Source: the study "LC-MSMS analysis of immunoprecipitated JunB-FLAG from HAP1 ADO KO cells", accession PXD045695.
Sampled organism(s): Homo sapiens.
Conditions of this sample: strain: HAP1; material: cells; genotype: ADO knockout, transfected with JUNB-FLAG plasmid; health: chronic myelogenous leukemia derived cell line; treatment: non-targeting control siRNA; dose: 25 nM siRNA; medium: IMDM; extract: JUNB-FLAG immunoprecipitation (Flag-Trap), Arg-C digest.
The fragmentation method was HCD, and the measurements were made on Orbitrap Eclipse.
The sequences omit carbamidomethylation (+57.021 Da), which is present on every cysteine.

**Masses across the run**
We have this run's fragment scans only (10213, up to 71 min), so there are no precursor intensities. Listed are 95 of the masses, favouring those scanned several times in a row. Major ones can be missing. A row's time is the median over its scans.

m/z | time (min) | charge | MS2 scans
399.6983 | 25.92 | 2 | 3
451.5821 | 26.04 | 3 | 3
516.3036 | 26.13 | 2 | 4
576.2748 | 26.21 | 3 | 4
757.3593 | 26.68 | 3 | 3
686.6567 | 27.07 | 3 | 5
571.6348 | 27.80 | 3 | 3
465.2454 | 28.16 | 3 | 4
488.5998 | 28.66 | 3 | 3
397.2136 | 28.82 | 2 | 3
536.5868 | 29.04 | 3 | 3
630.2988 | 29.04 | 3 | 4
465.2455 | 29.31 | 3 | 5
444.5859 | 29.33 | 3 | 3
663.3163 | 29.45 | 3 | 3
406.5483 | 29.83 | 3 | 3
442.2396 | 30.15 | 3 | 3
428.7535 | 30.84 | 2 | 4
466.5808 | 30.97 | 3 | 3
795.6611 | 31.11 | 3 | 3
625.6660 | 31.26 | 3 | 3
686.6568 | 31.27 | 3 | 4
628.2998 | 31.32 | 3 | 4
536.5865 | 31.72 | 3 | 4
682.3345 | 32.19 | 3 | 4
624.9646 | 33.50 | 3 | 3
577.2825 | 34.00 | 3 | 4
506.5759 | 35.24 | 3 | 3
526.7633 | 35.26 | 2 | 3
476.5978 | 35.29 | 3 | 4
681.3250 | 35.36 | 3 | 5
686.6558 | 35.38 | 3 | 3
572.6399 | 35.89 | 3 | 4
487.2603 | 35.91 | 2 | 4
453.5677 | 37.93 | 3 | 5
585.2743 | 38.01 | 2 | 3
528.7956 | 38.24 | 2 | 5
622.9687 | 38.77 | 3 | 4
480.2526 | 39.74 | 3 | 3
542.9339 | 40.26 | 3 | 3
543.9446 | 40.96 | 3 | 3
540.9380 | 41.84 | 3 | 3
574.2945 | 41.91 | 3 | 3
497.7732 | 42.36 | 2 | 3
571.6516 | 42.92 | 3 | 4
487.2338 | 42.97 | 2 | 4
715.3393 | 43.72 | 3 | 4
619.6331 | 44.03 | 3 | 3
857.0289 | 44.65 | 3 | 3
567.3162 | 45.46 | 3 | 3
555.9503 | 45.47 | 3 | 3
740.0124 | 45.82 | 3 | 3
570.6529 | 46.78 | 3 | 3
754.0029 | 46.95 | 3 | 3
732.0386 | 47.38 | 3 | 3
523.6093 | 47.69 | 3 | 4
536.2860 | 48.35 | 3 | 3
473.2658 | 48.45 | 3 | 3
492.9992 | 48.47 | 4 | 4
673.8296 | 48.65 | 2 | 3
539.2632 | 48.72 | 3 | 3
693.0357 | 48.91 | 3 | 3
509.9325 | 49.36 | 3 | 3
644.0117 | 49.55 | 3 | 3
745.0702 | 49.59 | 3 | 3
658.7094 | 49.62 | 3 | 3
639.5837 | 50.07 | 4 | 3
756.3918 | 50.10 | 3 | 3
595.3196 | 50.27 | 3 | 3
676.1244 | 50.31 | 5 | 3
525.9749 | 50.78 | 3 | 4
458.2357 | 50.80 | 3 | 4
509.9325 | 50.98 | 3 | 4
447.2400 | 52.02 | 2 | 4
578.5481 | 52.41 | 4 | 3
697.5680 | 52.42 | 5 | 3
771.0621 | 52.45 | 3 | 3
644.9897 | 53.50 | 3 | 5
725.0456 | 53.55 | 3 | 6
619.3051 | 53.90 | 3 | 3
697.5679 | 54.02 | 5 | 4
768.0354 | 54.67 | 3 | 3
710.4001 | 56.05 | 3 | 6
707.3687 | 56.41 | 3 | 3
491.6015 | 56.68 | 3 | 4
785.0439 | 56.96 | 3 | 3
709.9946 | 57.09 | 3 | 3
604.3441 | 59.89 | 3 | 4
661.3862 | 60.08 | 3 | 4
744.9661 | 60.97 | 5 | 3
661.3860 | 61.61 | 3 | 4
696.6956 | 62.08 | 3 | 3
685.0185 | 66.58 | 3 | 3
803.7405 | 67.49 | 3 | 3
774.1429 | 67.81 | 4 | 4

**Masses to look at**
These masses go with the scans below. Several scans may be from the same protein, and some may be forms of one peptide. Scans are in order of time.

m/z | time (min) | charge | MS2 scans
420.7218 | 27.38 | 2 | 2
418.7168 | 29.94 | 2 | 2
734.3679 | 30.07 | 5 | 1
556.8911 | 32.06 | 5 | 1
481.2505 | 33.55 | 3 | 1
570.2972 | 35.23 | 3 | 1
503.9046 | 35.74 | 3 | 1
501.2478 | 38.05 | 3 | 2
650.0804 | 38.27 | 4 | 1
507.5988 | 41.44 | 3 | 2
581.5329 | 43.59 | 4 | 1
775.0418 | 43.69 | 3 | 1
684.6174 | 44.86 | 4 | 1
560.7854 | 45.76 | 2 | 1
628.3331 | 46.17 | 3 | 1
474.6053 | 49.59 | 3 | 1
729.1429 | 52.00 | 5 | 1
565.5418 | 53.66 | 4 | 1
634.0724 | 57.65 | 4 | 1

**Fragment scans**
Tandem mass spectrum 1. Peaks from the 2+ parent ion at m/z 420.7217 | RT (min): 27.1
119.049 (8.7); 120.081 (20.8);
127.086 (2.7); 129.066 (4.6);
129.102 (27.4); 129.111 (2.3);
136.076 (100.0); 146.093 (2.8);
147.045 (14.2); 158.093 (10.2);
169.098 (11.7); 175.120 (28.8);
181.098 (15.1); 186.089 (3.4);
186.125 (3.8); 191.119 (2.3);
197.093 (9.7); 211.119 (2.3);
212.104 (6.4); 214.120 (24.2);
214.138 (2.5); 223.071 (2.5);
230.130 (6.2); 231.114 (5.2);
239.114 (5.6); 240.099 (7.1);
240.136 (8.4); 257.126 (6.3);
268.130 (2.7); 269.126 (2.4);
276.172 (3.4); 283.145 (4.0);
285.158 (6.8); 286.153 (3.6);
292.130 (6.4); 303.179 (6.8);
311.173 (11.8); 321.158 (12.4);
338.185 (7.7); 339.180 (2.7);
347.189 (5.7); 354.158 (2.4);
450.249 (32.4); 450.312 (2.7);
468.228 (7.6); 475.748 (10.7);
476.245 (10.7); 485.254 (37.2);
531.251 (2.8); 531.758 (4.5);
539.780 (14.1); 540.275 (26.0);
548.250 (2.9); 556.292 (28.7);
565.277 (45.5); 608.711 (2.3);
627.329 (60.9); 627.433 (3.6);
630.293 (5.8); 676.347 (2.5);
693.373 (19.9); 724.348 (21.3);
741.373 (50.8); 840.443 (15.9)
Putative peptide: VNAAFYR
ID confidence: 99%
Next best: none
Protein: Lysyl oxidase homolog 3 (LOXL3, P58215)
Assignments: 120.08 (Imm-F); 136.08 (Imm-Y); 158.09 (y1-NH3); 175.12 (y1); 186.09 (int. NA); 186.13 (a2); 197.09 (b2-NH3); 214.12 (b2); 257.13 (int. NAA); 268.13 (b3-NH3); 285.16 (b3); 321.16 (y2-NH3); 338.19 (y2); 468.23 (y3-NH3); 485.25 (y3); 556.29 (y4); 627.33 (y5); 724.35 (y6-NH3); 741.37 (y6)
Probable second peptide in the scan: YQQFKDFQR, 3+, precursor 420.54. Ions: 292.13 (b2); 303.18 (y2); 450.25 (y3); 565.28 (y4); 693.37 (y5); 840.44 (y6)

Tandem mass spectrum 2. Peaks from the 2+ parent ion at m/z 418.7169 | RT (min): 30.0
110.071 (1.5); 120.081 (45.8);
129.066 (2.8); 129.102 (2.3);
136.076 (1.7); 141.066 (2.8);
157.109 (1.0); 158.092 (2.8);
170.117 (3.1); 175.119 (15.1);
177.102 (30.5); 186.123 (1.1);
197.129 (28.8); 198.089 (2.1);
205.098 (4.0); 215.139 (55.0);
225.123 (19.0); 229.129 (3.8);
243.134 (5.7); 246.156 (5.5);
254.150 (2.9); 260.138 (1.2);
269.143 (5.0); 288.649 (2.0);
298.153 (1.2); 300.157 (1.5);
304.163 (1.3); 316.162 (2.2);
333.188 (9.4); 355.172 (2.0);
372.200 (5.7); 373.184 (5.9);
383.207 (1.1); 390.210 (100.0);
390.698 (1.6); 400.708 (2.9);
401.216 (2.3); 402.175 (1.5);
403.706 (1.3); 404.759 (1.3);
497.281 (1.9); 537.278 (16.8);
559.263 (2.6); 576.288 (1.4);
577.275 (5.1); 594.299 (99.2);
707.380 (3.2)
Putative peptide: ELGFGSAR
ID confidence: 99%
Next best: none
Protein: Lysyl oxidase homolog 3 (LOXL3, P58215)
Assignments: 120.08 (Imm-F); 157.11 (y1-H2O); 158.09 (y1-NH3); 175.12 (y1); 177.10 (int. GF-CO); 205.10 (int. GF); 215.14 (a2); 225.12 (b2-H2O); 229.13 (y2-NH3); 243.13 (b2); 246.16 (y2); 260.14 (y5-H2O^2); 269.14 (y5^2); 288.65 (y6-H2O^2); 300.16 (b3); 316.16 (y3-NH3); 333.19 (y3); 372.20 (y4-H2O); 373.18 (y4-NH3); 390.21 (y4); 537.28 (y5); 576.29 (y6-H2O); 577.28 (y6-NH3); 594.30 (y6); 707.38 (y7)

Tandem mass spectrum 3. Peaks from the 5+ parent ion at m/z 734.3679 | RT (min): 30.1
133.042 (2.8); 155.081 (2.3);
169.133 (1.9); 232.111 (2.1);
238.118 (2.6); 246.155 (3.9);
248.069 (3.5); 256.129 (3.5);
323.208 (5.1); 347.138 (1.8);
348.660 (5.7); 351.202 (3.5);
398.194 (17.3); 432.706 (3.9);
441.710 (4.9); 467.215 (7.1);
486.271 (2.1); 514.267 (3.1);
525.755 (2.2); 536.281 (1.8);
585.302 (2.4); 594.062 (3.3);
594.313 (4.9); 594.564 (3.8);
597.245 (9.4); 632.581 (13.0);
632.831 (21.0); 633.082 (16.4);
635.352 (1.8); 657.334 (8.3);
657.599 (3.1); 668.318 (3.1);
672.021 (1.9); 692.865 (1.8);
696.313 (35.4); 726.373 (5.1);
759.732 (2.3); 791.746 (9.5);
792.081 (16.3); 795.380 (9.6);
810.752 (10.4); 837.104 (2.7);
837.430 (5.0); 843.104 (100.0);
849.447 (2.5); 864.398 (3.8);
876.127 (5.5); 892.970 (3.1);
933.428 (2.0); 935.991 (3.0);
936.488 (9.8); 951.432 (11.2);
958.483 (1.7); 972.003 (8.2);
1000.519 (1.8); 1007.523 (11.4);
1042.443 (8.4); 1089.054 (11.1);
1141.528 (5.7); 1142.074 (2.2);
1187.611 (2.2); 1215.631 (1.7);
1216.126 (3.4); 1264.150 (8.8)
Putative peptide: CPGGGPAVVSCVPGPVYAASSGQKKQQQSKPQGEAR
ID confidence: 90%
Next best: none
Protein: Lysyl oxidase homolog 3 (LOXL3, P58215)
Assignments: 133.04 (a1); 155.08 (int. PG); 246.16 (y2); 248.07 (int. SC); 347.14 (int. VSC); 351.20 (int. VPGP); 514.27 (int. PGPVY); 585.30 (int. PGPVYA); 597.25 (b7); 657.33 (y6); 668.32 (a8); 672.02 (y19^3); 692.87 (y12^2); 696.31 (b8); 726.37 (y20^3); 791.75 (y22^3); 792.08 (y22^3 isotope); 795.38 (b9); 810.75 (y23^3); 843.10 (y24^3); 849.45 (y15^2); 864.40 (b10-H2O); 876.13 (y25^3); 892.97 (y16^2); 936.49 (y17^2); 958.48 (y27^3); 972.00 (y18^2); 1000.52 (y9); 1007.52 (y19^2); 1042.44 (b11); 1089.05 (y20^2); 1215.63 (y23^2); 1216.13 (y23^2 isotope); 1264.15 (y24^2)

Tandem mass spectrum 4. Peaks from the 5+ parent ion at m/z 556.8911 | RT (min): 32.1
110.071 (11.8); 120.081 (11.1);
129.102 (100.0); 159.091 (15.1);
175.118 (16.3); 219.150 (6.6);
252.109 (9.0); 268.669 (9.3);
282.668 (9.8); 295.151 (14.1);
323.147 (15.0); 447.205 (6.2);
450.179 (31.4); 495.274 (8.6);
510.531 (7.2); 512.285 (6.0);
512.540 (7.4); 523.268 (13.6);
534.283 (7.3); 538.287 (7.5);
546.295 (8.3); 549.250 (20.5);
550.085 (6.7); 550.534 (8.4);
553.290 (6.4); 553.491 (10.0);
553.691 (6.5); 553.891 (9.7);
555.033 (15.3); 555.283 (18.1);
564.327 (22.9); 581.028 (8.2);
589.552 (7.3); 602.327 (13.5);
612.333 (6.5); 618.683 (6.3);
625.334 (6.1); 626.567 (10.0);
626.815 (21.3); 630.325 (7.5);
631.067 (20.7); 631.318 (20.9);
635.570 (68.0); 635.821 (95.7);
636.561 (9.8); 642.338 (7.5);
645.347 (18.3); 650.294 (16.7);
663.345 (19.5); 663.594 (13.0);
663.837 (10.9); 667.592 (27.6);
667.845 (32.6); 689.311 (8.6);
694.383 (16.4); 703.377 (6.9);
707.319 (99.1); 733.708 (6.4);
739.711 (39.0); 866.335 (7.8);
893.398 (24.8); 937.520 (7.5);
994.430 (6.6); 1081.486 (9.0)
Putative peptide: LKGGAHPGEGRVEVLKASTWGTVCDR
ID confidence: 90%
Next best: none
Protein: Lysyl oxidase homolog 3 (LOXL3, P58215)
Assignments: 110.07 (Imm-H); 159.09 (Imm-W); 175.12 (y1); 282.67 (b6^2); 323.15 (int. GGAH); 447.21 (y7^2); 450.18 (y3); 549.25 (y4); 553.29 (precursor-H2O^5); 553.49 (precursor-NH3^5); 553.69 (precursor-NH3^5 isotope); 553.89 (precursor-NH3^5 2nd isotope); 564.33 (b6); 645.35 (y17^3); 650.29 (y5); 689.31 (y6-H2O); 694.38 (b14^2); 707.32 (y6); 739.71 (y20^3); 893.40 (y7); 994.43 (y8); 1081.49 (y9)

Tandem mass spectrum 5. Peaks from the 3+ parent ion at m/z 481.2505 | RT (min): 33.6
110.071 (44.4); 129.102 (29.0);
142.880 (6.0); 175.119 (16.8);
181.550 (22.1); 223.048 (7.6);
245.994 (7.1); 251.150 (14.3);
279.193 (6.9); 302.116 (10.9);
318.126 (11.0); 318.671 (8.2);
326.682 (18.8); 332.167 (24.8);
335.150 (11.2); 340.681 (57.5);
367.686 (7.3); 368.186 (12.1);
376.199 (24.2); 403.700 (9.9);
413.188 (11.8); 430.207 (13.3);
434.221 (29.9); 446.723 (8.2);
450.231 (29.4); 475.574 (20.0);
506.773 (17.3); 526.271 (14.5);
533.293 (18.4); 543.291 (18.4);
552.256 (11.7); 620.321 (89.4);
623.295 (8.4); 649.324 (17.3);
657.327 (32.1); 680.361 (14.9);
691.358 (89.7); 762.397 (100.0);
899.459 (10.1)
Putative peptide: KWDLHAASVVCR
ID confidence: 99%
Next best: none
Protein: Lysyl oxidase homolog 3 (LOXL3, P58215)
Assignments: 110.07 (Imm-H); 175.12 (y1); 251.15 (int. LH); 302.12 (int. WD); 318.13 (y2-NH3); 332.17 (b5-NH3^2); 335.15 (y2); 340.68 (b5^2); 367.69 (b6-NH3^2); 376.20 (b6^2); 413.19 (b3-NH3); 430.21 (b3); 434.22 (y3); 446.72 (b8-NH3^2); 450.23 (y8^2); 475.57 (precursor-NH3^3); 506.77 (y9^2); 526.27 (b4-NH3); 533.29 (y4); 543.29 (b4); 552.26 (int. WDLH); 620.32 (y5); 657.33 (y11^2); 680.36 (b5); 691.36 (y6); 762.40 (y7); 899.46 (y8)

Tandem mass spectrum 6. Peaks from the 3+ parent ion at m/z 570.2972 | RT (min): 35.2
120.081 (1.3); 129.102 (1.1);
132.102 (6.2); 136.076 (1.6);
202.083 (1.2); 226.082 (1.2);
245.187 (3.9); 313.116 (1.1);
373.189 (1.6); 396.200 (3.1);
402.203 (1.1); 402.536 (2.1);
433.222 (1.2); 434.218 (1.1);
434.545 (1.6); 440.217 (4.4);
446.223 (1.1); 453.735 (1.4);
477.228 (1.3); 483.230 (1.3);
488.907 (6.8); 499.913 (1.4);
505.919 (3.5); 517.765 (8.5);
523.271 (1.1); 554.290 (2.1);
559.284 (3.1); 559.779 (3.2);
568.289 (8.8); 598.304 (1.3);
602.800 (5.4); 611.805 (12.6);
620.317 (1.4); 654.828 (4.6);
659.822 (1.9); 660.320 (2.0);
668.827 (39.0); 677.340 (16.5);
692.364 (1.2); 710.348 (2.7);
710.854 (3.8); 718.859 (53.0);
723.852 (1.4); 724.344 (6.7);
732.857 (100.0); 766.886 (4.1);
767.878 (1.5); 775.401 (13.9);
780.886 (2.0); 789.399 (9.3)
Putative peptide: RFERYPGQTSNQII
ID confidence: 99%
Next best: none
Protein: Lysyl oxidase homolog 3 (LOXL3, P58215)
Assignments: 120.08 (Imm-F); 132.10 (y1); 136.08 (Imm-Y); 202.08 (int. SN); 245.19 (y2); 433.22 (b3); 453.74 (b7^2); 517.77 (b8^2); 559.28 (b9-H2O^2); 559.78 (b9-NH3^2); 568.29 (b9^2); 602.80 (b10-H2O^2); 611.81 (b10^2); 659.82 (b11-H2O^2); 660.32 (b11-NH3^2); 668.83 (b11^2); 723.85 (b12-H2O^2); 724.34 (b12-NH3^2); 732.86 (b12^2); 780.89 (b13-NH3^2); 789.40 (b13^2)

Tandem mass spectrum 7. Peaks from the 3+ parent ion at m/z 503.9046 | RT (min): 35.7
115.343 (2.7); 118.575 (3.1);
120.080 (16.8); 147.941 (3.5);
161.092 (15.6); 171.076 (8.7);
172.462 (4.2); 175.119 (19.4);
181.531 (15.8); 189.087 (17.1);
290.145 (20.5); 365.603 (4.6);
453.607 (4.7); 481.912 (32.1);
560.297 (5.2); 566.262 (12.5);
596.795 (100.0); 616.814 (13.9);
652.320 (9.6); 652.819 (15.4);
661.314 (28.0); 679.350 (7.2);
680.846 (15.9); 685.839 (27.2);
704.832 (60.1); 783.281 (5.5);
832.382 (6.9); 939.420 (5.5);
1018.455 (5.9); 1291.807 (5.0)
Putative peptide: TSEPREMLFEDR
ID confidence: 99%
Next best: none
Protein: Lysine-specific demethylase RSBN1L (RSBN1L, Q6PCB5)
Assignments: 120.08 (Imm-F); 161.09 (a2); 171.08 (b2-H2O); 175.12 (y1); 189.09 (b2); 290.15 (y2); 566.26 (y4); 596.80 (y9^2); 652.32 (y10-H2O^2); 661.31 (y10^2); 679.35 (y5); 704.83 (y11^2); 939.42 (y7)

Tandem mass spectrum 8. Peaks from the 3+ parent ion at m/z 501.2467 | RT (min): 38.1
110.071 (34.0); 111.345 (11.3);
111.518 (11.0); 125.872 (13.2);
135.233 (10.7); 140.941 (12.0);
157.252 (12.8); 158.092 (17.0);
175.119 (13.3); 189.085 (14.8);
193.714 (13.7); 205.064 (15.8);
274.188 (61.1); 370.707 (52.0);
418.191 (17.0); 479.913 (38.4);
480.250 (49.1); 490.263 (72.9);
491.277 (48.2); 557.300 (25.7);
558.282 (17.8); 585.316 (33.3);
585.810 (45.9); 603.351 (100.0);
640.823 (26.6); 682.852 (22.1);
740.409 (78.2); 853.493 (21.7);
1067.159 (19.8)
Putative peptide: M[Oxidation]GQGMGAIHLSEVR
ID confidence: 98%
Next best: none
Protein: Lysyl oxidase homolog 3 (LOXL3, P58215)
Assignments: 110.07 (Imm-H); 158.09 (y1-NH3); 175.12 (y1); 205.06 (b2); 274.19 (y2); 370.71 (y6^2); 479.91 (precursor-CH4SO^3); 480.25 (precursor-CH4SO^3 isotope); 490.26 (y4); 491.28 (y9^2); 585.32 (y11^2); 603.35 (y5); 640.82 (y12-NH3^2); 740.41 (y6); 853.49 (y7)

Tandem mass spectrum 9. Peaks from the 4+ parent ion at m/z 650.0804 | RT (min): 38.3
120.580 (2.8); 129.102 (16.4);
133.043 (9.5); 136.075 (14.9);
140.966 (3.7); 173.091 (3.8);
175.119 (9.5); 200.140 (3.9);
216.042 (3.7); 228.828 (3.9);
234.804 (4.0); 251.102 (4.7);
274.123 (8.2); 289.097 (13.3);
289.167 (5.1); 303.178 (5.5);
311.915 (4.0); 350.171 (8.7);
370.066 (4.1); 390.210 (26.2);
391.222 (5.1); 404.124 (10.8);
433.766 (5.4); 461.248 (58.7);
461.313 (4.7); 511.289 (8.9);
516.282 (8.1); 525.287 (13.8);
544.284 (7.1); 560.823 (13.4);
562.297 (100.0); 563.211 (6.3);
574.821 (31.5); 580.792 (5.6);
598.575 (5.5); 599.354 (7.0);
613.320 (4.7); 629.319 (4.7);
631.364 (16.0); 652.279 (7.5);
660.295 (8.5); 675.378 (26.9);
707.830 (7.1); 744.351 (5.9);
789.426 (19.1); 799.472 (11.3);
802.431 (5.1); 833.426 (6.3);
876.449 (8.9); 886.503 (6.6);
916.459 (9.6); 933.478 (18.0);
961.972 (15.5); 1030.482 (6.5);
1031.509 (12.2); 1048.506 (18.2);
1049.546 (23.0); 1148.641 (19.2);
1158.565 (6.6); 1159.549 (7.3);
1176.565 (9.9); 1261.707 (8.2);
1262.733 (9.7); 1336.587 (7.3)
Putative peptide: KVKAGDTVSYVICQDGSNLTASQR
ID confidence: 99%
Next best: none
Protein: DNA polymerase alpha catalytic subunit (POLA1, P09884)
Assignments: 133.04 (Imm-C(cam)); 136.08 (Imm-Y); 173.09 (int. TA); 175.12 (y1); 200.14 (int. KA); 251.10 (int. SY); 274.12 (int. IC); 289.10 (int. CQ); 303.18 (y2); 350.17 (int. VSY); 390.21 (y3); 404.12 (int. CQD); 461.25 (y4); 516.28 (b10-H2O^2); 525.29 (b10^2); 544.28 (y5-H2O); 562.30 (y5); 574.82 (b11^2); 599.35 (b6); 631.36 (b12^2); 660.30 (y12-NH3^2); 675.38 (y6); 789.43 (y7); 799.47 (b8); 876.45 (y8); 886.50 (b9); 916.46 (y9-NH3); 933.48 (y9); 961.97 (b18^2); 1048.51 (y10); 1148.64 (b11); 1158.57 (y11-H2O); 1159.55 (y11-NH3); 1176.57 (y11); 1261.71 (b12); 1336.59 (y12)

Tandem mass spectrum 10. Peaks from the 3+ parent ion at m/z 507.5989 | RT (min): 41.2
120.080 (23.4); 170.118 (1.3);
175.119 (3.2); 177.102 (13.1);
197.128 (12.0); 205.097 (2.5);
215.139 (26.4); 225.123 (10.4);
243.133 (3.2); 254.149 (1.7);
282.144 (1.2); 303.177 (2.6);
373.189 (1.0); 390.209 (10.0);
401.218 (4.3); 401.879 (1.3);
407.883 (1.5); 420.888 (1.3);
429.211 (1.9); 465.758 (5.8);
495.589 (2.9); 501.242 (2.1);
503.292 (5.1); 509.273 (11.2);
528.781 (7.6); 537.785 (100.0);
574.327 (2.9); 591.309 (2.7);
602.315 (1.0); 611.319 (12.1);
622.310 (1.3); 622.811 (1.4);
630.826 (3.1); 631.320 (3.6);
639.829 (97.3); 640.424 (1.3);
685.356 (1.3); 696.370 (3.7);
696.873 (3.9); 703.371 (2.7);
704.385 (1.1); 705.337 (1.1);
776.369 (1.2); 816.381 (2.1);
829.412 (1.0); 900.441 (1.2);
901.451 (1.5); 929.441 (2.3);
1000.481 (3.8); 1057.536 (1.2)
Relative to scan 2, the neutral mass is about 684.36 Da heavier. The peaks in common include that scan's b2 and y1. Moved by the same mass, divided by the ion's charge: scan 2's y5^2 to 611.32 (y12^2 here).
Putative peptide: ELGFGSAREALSGAR
ID confidence: 99%
Next best: none
Protein: Lysyl oxidase homolog 3 (LOXL3, P58215)
Assignments: 120.08 (Imm-F); 175.12 (y1); 177.10 (int. GF-CO); 205.10 (int. GF); 215.14 (a2); 225.12 (b2-H2O); 243.13 (b2); 282.14 (b3-H2O); 303.18 (y3); 390.21 (y4); 407.88 (y12^3); 429.21 (b4-H2O); 465.76 (y9^2); 503.29 (y5); 509.27 (y10^2); 528.78 (y11-H2O^2); 537.79 (y11^2); 574.33 (y6); 602.32 (y12-H2O^2); 611.32 (y12^2); 630.83 (y13-H2O^2); 631.32 (y13-NH3^2); 639.83 (y13^2); 685.36 (y7-H2O); 696.37 (y14^2); 696.87 (y14^2 isotope); 703.37 (y7); 929.44 (b9-H2O); 1000.48 (b10-H2O); 1057.54 (y11-NH3)

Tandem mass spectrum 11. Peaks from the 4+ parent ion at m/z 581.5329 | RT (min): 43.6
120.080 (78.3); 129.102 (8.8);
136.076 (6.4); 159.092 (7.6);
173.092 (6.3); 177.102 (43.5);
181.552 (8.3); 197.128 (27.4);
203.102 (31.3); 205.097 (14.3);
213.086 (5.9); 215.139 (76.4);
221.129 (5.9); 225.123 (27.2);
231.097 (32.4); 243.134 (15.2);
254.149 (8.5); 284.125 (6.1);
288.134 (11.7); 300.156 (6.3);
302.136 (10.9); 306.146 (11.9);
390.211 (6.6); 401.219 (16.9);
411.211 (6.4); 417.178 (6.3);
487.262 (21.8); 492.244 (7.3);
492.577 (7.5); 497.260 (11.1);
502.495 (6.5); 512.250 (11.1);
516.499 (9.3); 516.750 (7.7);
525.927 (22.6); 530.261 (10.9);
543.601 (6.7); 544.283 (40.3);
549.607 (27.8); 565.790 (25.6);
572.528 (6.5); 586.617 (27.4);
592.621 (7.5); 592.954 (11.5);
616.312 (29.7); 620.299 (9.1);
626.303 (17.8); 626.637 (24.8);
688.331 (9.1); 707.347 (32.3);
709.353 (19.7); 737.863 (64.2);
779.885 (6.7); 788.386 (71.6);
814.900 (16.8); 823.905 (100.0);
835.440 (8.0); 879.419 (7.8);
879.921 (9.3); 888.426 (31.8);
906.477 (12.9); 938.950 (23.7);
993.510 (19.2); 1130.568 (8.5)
Putative peptide: ELGFTEATGWTHSAKYGPGTGR
ID confidence: 99%
Next best: none
Protein: Lysyl oxidase homolog 3 (LOXL3, P58215)
Assignments: 120.08 (Imm-F); 136.08 (Imm-Y); 159.09 (Imm-W); 173.09 (int. AT); 177.10 (int. GF-CO); 203.10 (int. TE-CO); 205.10 (int. GF); 213.09 (int. TE-H2O); 215.14 (a2); 225.12 (b2-H2O); 231.10 (int. TE); 243.13 (b2); 284.13 (int. TEA-H2O); 288.13 (int. WT); 300.16 (b3); 302.14 (int. TEA); 306.15 (int. GFT); 390.21 (y4); 411.21 (y12^3); 487.26 (y5); 492.24 (y14^3); 492.58 (y14^3 isotope); 497.26 (y10^2); 525.93 (y15^3); 530.26 (b5-H2O); 544.28 (y6); 549.61 (y16^3); 565.79 (y11^2); 592.62 (y17^3); 592.95 (y17^3 isotope); 616.31 (y12^2); 626.30 (y18^3); 626.64 (y18^3 isotope); 707.35 (y7); 709.35 (y13^2); 737.86 (y14^2); 788.39 (y15^2); 814.90 (y16-H2O^2); 823.91 (y16^2); 835.44 (y8); 879.42 (y17-H2O^2); 879.92 (y17-NH3^2); 888.43 (y17^2); 906.48 (y9); 938.95 (y18^2); 993.51 (y10); 1130.57 (y11)

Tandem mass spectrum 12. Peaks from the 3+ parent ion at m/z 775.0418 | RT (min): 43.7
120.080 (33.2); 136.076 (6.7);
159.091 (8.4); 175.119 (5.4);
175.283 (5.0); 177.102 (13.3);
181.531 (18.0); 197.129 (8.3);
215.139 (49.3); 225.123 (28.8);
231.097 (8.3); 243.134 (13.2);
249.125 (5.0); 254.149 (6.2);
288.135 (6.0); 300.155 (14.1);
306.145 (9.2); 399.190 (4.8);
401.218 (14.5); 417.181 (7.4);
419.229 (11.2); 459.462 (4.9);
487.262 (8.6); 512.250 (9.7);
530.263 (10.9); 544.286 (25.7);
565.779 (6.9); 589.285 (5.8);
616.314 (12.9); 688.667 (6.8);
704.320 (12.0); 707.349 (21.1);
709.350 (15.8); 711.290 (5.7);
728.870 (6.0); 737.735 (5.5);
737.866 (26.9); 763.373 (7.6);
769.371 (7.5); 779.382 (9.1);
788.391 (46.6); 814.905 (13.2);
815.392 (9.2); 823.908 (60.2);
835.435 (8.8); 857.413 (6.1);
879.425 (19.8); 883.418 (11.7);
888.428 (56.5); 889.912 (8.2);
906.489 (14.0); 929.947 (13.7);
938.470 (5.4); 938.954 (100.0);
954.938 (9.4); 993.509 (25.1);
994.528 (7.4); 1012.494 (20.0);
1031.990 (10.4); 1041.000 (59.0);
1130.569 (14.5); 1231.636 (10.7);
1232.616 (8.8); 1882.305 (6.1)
The same neutral mass as scan 11, at another charge and at about the same time. The peaks in common include scan 11's y11^2, y12^2, y13^2, y14^2, y15^2, y16^2, y17^2 and y18^2.
Putative peptide: ELGFTEATGWTHSAKYGPGTGR
ID confidence: 99%
Next best: none
Protein: Lysyl oxidase homolog 3 (LOXL3, P58215)
Assignments: 120.08 (Imm-F); 136.08 (Imm-Y); 159.09 (Imm-W); 175.12 (y1); 215.14 (a2); 225.12 (b2-H2O); 231.10 (int. TE); 243.13 (b2); 249.13 (int. FT); 288.14 (int. WT); 300.16 (b3); 306.15 (int. GFT); 419.23 (int. LGFT); 487.26 (y5); 530.26 (b5-H2O); 544.29 (y6); 565.78 (y11^2); 616.31 (y12^2); 707.35 (y7); 709.35 (y13^2); 728.87 (y14-H2O^2); 737.87 (y14^2); 769.37 (precursor-NH3^3); 779.38 (y15-H2O^2); 788.39 (y15^2); 814.91 (y16-H2O^2); 815.39 (y16-NH3^2); 823.91 (y16^2); 835.44 (y8); 879.43 (y17-H2O^2); 888.43 (y17^2); 906.49 (y9); 929.95 (y18-H2O^2); 938.95 (y18^2); 993.51 (y10); 1012.49 (y19^2); 1031.99 (y20-H2O^2); 1041.00 (y20^2); 1130.57 (y11); 1231.64 (y12)

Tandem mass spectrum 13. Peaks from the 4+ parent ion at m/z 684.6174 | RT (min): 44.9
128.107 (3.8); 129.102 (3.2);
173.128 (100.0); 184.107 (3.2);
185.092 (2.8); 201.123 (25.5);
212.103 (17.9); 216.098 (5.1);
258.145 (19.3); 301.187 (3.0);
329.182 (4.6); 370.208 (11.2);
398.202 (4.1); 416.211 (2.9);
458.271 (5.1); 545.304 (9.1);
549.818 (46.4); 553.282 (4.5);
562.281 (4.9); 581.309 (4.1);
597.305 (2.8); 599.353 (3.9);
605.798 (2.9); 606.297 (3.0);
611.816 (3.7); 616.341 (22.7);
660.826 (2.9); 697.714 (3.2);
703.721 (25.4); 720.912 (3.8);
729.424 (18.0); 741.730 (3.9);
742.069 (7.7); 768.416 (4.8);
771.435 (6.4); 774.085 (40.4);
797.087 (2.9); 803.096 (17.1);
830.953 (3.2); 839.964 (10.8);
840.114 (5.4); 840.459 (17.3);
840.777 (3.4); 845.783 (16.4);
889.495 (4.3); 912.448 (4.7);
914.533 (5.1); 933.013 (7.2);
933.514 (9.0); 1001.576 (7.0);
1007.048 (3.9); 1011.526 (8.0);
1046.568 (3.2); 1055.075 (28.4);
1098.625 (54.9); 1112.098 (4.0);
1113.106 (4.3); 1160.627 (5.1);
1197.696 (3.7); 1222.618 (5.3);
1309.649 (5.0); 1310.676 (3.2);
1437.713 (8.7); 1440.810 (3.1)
Putative peptide: SIGASPNPFSVHTATAVPSGKIASPVSR
ID confidence: 99%
Next best: none
Protein: DNA polymerase alpha catalytic subunit (POLA1, P09884)
Assignments: 173.13 (a2); 184.11 (int. PN-CO); 185.09 (int. SP); 201.12 (b2); 212.10 (int. PN); 216.10 (int. GAS); 258.15 (b3); 301.19 (a4); 329.18 (b4); 370.21 (int. PSGK); 398.20 (b5-H2O); 416.21 (b5); 458.27 (y4); 545.30 (y5); 549.82 (y11^2); 599.35 (y12^2); 616.34 (y6); 703.72 (y21^3); 720.91 (y15^2); 729.42 (y7); 741.73 (y22^3); 742.07 (y22^3 isotope); 771.44 (y16^2); 774.09 (y23^3); 803.10 (y24^3); 830.95 (y17-H2O^2); 839.96 (y17^2); 840.46 (y17^2 isotope); 845.78 (y26^3); 889.50 (y18^2); 914.53 (y9); 933.01 (y19^2); 933.51 (y19^2 isotope); 1001.58 (y10); 1046.57 (y21-NH3^2); 1055.08 (y21^2); 1098.63 (y11); 1112.10 (y22^2); 1160.63 (y23^2); 1197.70 (y12); 1440.81 (y15)

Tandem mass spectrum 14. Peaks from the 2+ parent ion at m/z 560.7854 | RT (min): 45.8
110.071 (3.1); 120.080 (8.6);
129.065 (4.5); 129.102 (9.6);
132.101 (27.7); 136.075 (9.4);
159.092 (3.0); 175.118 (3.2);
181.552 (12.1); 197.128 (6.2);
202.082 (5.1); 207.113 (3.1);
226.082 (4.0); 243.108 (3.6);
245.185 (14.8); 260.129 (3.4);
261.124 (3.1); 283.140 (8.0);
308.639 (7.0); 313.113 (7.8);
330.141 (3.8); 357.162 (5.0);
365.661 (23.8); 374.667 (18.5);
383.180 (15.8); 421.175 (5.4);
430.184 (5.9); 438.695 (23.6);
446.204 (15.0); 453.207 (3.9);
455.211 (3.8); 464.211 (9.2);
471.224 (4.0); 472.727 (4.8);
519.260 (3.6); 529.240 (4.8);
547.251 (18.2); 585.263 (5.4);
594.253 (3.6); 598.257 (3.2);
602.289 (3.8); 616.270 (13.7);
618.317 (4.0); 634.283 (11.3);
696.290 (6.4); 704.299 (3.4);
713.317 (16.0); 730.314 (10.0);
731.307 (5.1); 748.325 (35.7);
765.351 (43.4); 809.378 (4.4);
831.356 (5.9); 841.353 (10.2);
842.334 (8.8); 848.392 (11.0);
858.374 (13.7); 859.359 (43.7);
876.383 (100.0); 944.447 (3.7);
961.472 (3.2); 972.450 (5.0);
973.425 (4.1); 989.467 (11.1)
Putative peptide: YPGQTSNQII
ID confidence: 80%
Next best: PYGQTSNQII (20%)
Two adjacent residues could be the other way round.
Protein: Lysyl oxidase homolog 3 (LOXL3, P58215), if the peptide is right
Assignments (top candidate): 132.10 (y1); 136.08 (Imm-Y); 202.08 (int. SN); 243.11 (int. NQ); 245.19 (y2); 261.12 (b2); 283.14 (int. PGQ); 330.14 (int. SNQ); 446.20 (b4); 529.24 (b5-H2O); 547.25 (b5); 585.26 (int. PGQTSN); 616.27 (b6-H2O); 634.28 (b6); 730.31 (b7-H2O); 748.33 (b7); 848.39 (a8); 858.37 (b8-H2O); 859.36 (b8-NH3); 876.38 (b8); 961.47 (a9); 989.47 (b9)

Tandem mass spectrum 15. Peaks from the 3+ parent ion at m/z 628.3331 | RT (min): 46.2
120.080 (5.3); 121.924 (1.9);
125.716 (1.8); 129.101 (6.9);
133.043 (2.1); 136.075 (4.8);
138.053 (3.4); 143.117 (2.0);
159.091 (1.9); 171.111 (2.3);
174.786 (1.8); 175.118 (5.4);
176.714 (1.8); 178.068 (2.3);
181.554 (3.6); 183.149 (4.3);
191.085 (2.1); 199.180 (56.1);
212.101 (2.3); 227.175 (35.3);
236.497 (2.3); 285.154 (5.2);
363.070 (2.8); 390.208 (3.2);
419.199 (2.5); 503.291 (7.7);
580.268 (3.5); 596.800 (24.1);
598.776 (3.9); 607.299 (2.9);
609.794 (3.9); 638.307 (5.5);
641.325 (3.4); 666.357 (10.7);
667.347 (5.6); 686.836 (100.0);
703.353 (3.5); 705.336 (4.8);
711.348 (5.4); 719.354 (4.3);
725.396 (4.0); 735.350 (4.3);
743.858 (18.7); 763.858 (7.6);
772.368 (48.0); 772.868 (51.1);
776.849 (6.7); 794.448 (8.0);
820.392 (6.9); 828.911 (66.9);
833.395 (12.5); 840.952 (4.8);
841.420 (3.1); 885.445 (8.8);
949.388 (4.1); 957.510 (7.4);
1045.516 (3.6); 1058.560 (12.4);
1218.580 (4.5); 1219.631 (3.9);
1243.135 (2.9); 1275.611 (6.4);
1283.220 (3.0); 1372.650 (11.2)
Putative peptide: ILIGNPGCTYKYLNTR
ID confidence: 99%
Next best: none
Protein: Alpha-ketoglutarate-dependent dioxygenase FTO (FTO, Q9C0B1)
Assignments: 133.04 (Imm-C(cam)); 136.08 (Imm-Y); 143.12 (int. IG-CO); 171.11 (int. IG); 175.12 (y1); 199.18 (a2); 212.10 (int. NP); 227.18 (b2); 285.15 (int. IGN); 390.21 (y3); 503.29 (y4); 609.79 (y9^2); 638.31 (y10^2); 666.36 (y5); 686.84 (y11^2); 735.35 (y12-NH3^2); 743.86 (y12^2); 763.86 (y13-NH3^2); 772.37 (y13^2); 772.87 (y13^2 isotope); 794.45 (y6); 820.39 (y14-NH3^2); 828.91 (y14^2); 885.45 (y15^2); 957.51 (y7); 1058.56 (y8); 1218.58 (y9); 1275.61 (y10); 1372.65 (y11)

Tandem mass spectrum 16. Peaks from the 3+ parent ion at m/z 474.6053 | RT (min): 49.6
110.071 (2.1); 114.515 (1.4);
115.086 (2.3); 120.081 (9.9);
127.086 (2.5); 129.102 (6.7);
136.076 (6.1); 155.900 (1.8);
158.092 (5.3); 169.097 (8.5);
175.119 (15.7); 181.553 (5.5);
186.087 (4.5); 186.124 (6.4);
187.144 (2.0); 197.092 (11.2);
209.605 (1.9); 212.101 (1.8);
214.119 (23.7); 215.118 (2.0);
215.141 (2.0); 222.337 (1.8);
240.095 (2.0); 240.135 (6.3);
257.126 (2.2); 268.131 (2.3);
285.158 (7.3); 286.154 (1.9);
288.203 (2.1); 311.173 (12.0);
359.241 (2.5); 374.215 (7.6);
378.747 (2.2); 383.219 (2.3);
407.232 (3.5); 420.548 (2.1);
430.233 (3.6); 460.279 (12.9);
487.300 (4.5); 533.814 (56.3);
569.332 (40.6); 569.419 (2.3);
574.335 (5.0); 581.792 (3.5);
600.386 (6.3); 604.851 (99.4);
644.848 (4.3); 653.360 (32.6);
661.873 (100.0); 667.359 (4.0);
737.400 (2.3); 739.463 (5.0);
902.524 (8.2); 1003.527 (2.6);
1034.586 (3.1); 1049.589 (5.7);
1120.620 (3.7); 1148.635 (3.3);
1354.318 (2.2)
Relative to scan 1, the neutral mass is about 581.37 Da heavier. The peaks in common include scan 1's b2, b3 and y1.
Putative peptide: VNAAFYRLLAQR
ID confidence: 99%
Next best: none
Protein: Lysyl oxidase homolog 3 (LOXL3, P58215)
Assignments: 120.08 (Imm-F); 136.08 (Imm-Y); 158.09 (y1-NH3); 175.12 (y1); 186.09 (int. NA); 186.12 (a2); 197.09 (b2-NH3); 214.12 (b2); 257.13 (int. NAA); 268.13 (b3-NH3); 285.16 (b3); 286.15 (y2-NH3); 374.22 (y3); 378.75 (y6^2); 460.28 (y7^2); 487.30 (y4); 533.81 (y8^2); 569.33 (y9^2); 600.39 (y5); 604.85 (y10^2); 653.36 (y11-NH3^2); 661.87 (y11^2); 739.46 (y6-NH3); 902.52 (y7-NH3); 1049.59 (y8-NH3)

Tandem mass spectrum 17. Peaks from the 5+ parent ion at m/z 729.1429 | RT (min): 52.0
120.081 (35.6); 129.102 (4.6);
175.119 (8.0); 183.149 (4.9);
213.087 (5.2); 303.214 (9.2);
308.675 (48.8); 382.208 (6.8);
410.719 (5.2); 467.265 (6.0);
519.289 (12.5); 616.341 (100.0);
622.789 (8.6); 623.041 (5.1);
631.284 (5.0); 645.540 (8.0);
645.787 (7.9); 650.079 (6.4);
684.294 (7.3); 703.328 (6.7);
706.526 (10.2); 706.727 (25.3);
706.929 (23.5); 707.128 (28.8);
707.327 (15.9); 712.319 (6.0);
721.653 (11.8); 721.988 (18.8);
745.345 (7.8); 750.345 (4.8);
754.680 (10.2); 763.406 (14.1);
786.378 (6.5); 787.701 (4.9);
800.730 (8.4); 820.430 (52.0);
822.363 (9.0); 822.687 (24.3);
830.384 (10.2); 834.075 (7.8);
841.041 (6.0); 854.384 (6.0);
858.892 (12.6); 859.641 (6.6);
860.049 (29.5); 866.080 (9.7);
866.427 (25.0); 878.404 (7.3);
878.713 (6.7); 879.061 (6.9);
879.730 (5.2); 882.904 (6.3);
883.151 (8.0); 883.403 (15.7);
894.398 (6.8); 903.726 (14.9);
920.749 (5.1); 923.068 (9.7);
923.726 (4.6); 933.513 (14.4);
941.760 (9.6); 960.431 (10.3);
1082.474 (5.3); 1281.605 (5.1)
Putative peptide: LPDGWSQVCDKGWSAHNSHVVCGMLGFPSEKR
ID confidence: 90%
Next best: none
Protein: Lysyl oxidase homolog 3 (LOXL3, P58215)
Assignments: 120.08 (Imm-F); 175.12 (y1); 183.15 (a2); 213.09 (int. PD); 303.21 (y2); 308.68 (y5^2); 382.21 (y6^2); 410.72 (y7^2); 467.27 (y8^2); 519.29 (y4); 616.34 (y5); 706.53 (y31^5); 706.73 (y31^5 isotope); 706.93 (y31^5 2nd isotope); 707.13 (y31^5 3rd isotope); 721.65 (b19^3); 721.99 (b19^3 isotope); 754.68 (b20^3); 763.41 (y6); 787.70 (b21^3); 820.43 (y7); 841.04 (b22^3); 860.05 (b23^3); 903.73 (b24^3); 933.51 (y8); 960.43 (b26^3); 1281.61 (y11)

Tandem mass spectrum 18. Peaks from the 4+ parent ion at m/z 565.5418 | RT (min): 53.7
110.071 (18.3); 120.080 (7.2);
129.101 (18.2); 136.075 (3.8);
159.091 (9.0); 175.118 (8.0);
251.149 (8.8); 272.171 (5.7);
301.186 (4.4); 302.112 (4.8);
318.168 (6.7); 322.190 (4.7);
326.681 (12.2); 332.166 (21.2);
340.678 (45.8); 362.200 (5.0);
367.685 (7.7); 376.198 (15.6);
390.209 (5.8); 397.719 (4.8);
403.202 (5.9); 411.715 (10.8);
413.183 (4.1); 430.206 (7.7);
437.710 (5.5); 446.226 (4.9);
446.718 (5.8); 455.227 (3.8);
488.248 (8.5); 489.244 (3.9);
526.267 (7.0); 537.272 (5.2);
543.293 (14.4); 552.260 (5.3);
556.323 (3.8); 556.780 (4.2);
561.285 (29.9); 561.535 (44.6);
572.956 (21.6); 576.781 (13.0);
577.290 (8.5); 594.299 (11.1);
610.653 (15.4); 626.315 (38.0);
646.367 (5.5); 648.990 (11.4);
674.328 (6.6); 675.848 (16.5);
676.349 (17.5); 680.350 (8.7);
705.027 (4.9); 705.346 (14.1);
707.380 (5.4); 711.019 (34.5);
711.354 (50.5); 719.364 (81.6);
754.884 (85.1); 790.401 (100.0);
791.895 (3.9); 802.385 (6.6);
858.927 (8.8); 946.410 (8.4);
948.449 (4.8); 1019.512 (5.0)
Relative to scan 5, the neutral mass is about 817.41 Da heavier. The peaks in common include that scan's b3, b4, b5, b5^2, b6^2 and y1. Moved by the same mass, divided by the ion's charge: scan 5's y8^2 to 858.93 (y16^2 here).
Putative peptide: KWDLHAASVVCRELGFGSAR
ID confidence: 99%
Next best: none
Protein: Lysyl oxidase homolog 3 (LOXL3, P58215)
Assignments: 110.07 (Imm-H); 120.08 (Imm-F); 159.09 (Imm-W); 175.12 (y1); 251.15 (int. LH); 302.11 (int. WD); 332.17 (b5-NH3^2); 340.68 (b5^2); 367.69 (b6-NH3^2); 376.20 (b6^2); 390.21 (y4); 403.20 (b7-NH3^2); 411.72 (b7^2); 413.18 (b3-NH3); 430.21 (b3); 446.23 (b8-H2O^2); 446.72 (b8-NH3^2); 455.23 (b8^2); 488.25 (y9-NH3^2); 526.27 (b4-NH3); 537.27 (y5); 543.29 (b4); 561.29 (precursor-NH3^4); 561.54 (precursor-NH3^4 isotope); 572.96 (y16^3); 576.78 (y10^2); 594.30 (y6); 610.65 (y17^3); 626.32 (y11^2); 648.99 (y18^3); 675.85 (y12^2); 676.35 (y12^2 isotope); 680.35 (b5); 707.38 (y7); 711.02 (y19^3); 711.35 (y19^3 isotope); 719.36 (y13^2); 754.88 (y14^2); 790.40 (y15^2); 858.93 (y16^2)

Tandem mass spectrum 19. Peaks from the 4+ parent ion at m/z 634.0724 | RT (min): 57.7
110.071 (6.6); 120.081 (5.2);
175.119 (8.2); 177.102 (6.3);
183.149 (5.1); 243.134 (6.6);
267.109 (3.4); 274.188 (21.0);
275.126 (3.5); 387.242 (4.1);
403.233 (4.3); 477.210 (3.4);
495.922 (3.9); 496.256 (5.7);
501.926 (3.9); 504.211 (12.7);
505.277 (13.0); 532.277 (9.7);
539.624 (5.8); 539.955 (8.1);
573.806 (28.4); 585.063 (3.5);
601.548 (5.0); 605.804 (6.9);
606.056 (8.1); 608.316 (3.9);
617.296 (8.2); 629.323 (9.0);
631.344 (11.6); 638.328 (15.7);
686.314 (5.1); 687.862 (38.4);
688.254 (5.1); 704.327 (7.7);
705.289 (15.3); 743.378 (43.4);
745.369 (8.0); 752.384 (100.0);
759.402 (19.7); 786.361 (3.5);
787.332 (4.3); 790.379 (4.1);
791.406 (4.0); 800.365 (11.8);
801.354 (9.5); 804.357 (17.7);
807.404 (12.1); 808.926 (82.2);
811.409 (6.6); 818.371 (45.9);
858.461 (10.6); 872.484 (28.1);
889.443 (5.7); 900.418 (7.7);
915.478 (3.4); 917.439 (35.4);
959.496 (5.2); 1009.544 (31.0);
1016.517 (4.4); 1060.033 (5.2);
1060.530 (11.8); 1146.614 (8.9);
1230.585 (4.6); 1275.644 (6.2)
Putative peptide: LPGFSDSNVIEVEHHLQVEEVR
ID confidence: 99%
Next best: none
Protein: Lysyl oxidase homolog 3 (LOXL3, P58215)
Assignments: 110.07 (Imm-H); 120.08 (Imm-F); 175.12 (y1); 183.15 (a2); 243.13 (int. IE); 267.11 (int. EH); 274.19 (y2); 275.13 (int. HH); 403.23 (y3); 501.93 (y12^3); 504.21 (int. PGFSD); 505.28 (y8^2); 532.28 (y4); 539.62 (y13^3); 539.96 (y13^3 isotope); 573.81 (y9^2); 605.80 (y21^4); 606.06 (y21^4 isotope); 617.30 (b6); 629.32 (y10-H2O^2); 631.34 (y5); 638.33 (y10^2); 686.31 (b7-H2O); 687.86 (y11^2); 704.33 (b7); 743.38 (y12-H2O^2); 752.38 (y12^2); 759.40 (y6); 790.38 (a8); 800.37 (b8-H2O); 801.35 (b8-NH3); 807.40 (y21^3); 808.93 (y13^2); 818.37 (b8); 858.46 (y14^2); 872.48 (y7); 889.44 (a9); 900.42 (b9-NH3); 915.48 (y15^2); 917.44 (b9); 1009.54 (y8); 1016.52 (y17^2); 1060.03 (y18^2); 1060.53 (y18^2 isotope); 1146.61 (y9); 1275.64 (y10)

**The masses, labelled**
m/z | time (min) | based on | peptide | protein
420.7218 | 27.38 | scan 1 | VNAAFYR | LOXL3
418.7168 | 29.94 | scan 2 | ELGFGSAR | LOXL3
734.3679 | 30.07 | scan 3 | CPGGGPAVVSCVPGPVYAASSGQKKQQQSKPQGEAR | LOXL3
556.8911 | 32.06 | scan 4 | LKGGAHPGEGRVEVLKASTWGTVCDR | LOXL3
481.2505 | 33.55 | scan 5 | KWDLHAASVVCR | LOXL3
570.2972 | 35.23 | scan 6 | RFERYPGQTSNQII | LOXL3
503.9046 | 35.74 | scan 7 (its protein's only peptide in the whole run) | TSEPREMLFEDR | RSBN1L (rests on one peptide)
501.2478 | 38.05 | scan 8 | M[Oxidation]GQGMGAIHLSEVR | LOXL3
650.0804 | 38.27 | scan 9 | KVKAGDTVSYVICQDGSNLTASQR | POLA1
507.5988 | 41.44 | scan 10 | ELGFGSAREALSGAR | LOXL3
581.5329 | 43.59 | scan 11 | ELGFTEATGWTHSAKYGPGTGR | LOXL3
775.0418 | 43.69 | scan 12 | ELGFTEATGWTHSAKYGPGTGR | LOXL3
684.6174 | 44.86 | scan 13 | SIGASPNPFSVHTATAVPSGKIASPVSR | POLA1
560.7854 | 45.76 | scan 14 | YPGQTSNQII (uncertain) | LOXL3, if the peptide is right
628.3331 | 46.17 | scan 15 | ILIGNPGCTYKYLNTR | FTO
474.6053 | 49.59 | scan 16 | VNAAFYRLLAQR | LOXL3
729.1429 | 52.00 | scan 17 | LPDGWSQVCDKGWSAHNSHVVCGMLGFPSEKR | LOXL3
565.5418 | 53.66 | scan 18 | KWDLHAASVVCRELGFGSAR | LOXL3
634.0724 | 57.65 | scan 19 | LPGFSDSNVIEVEHHLQVEEVR | LOXL3

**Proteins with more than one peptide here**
- Scans 1, 2, 3, 4, 5, 6, 8, 10, 11, 12, 16, 17, 18 and 19: 13 peptides of Lysyl oxidase homolog 3 (LOXL3, P58215). These scans cover residues 85-106, 149-170, 193-236, 271-306, 309-375 and 740-753 of its 753 residues. Scan 14 may belong here too.
- Scans 9 and 13: 2 peptides of DNA polymerase alpha catalytic subunit (POLA1, P09884). These scans cover residues 186-213 and 1168-1191 of its 1462 residues.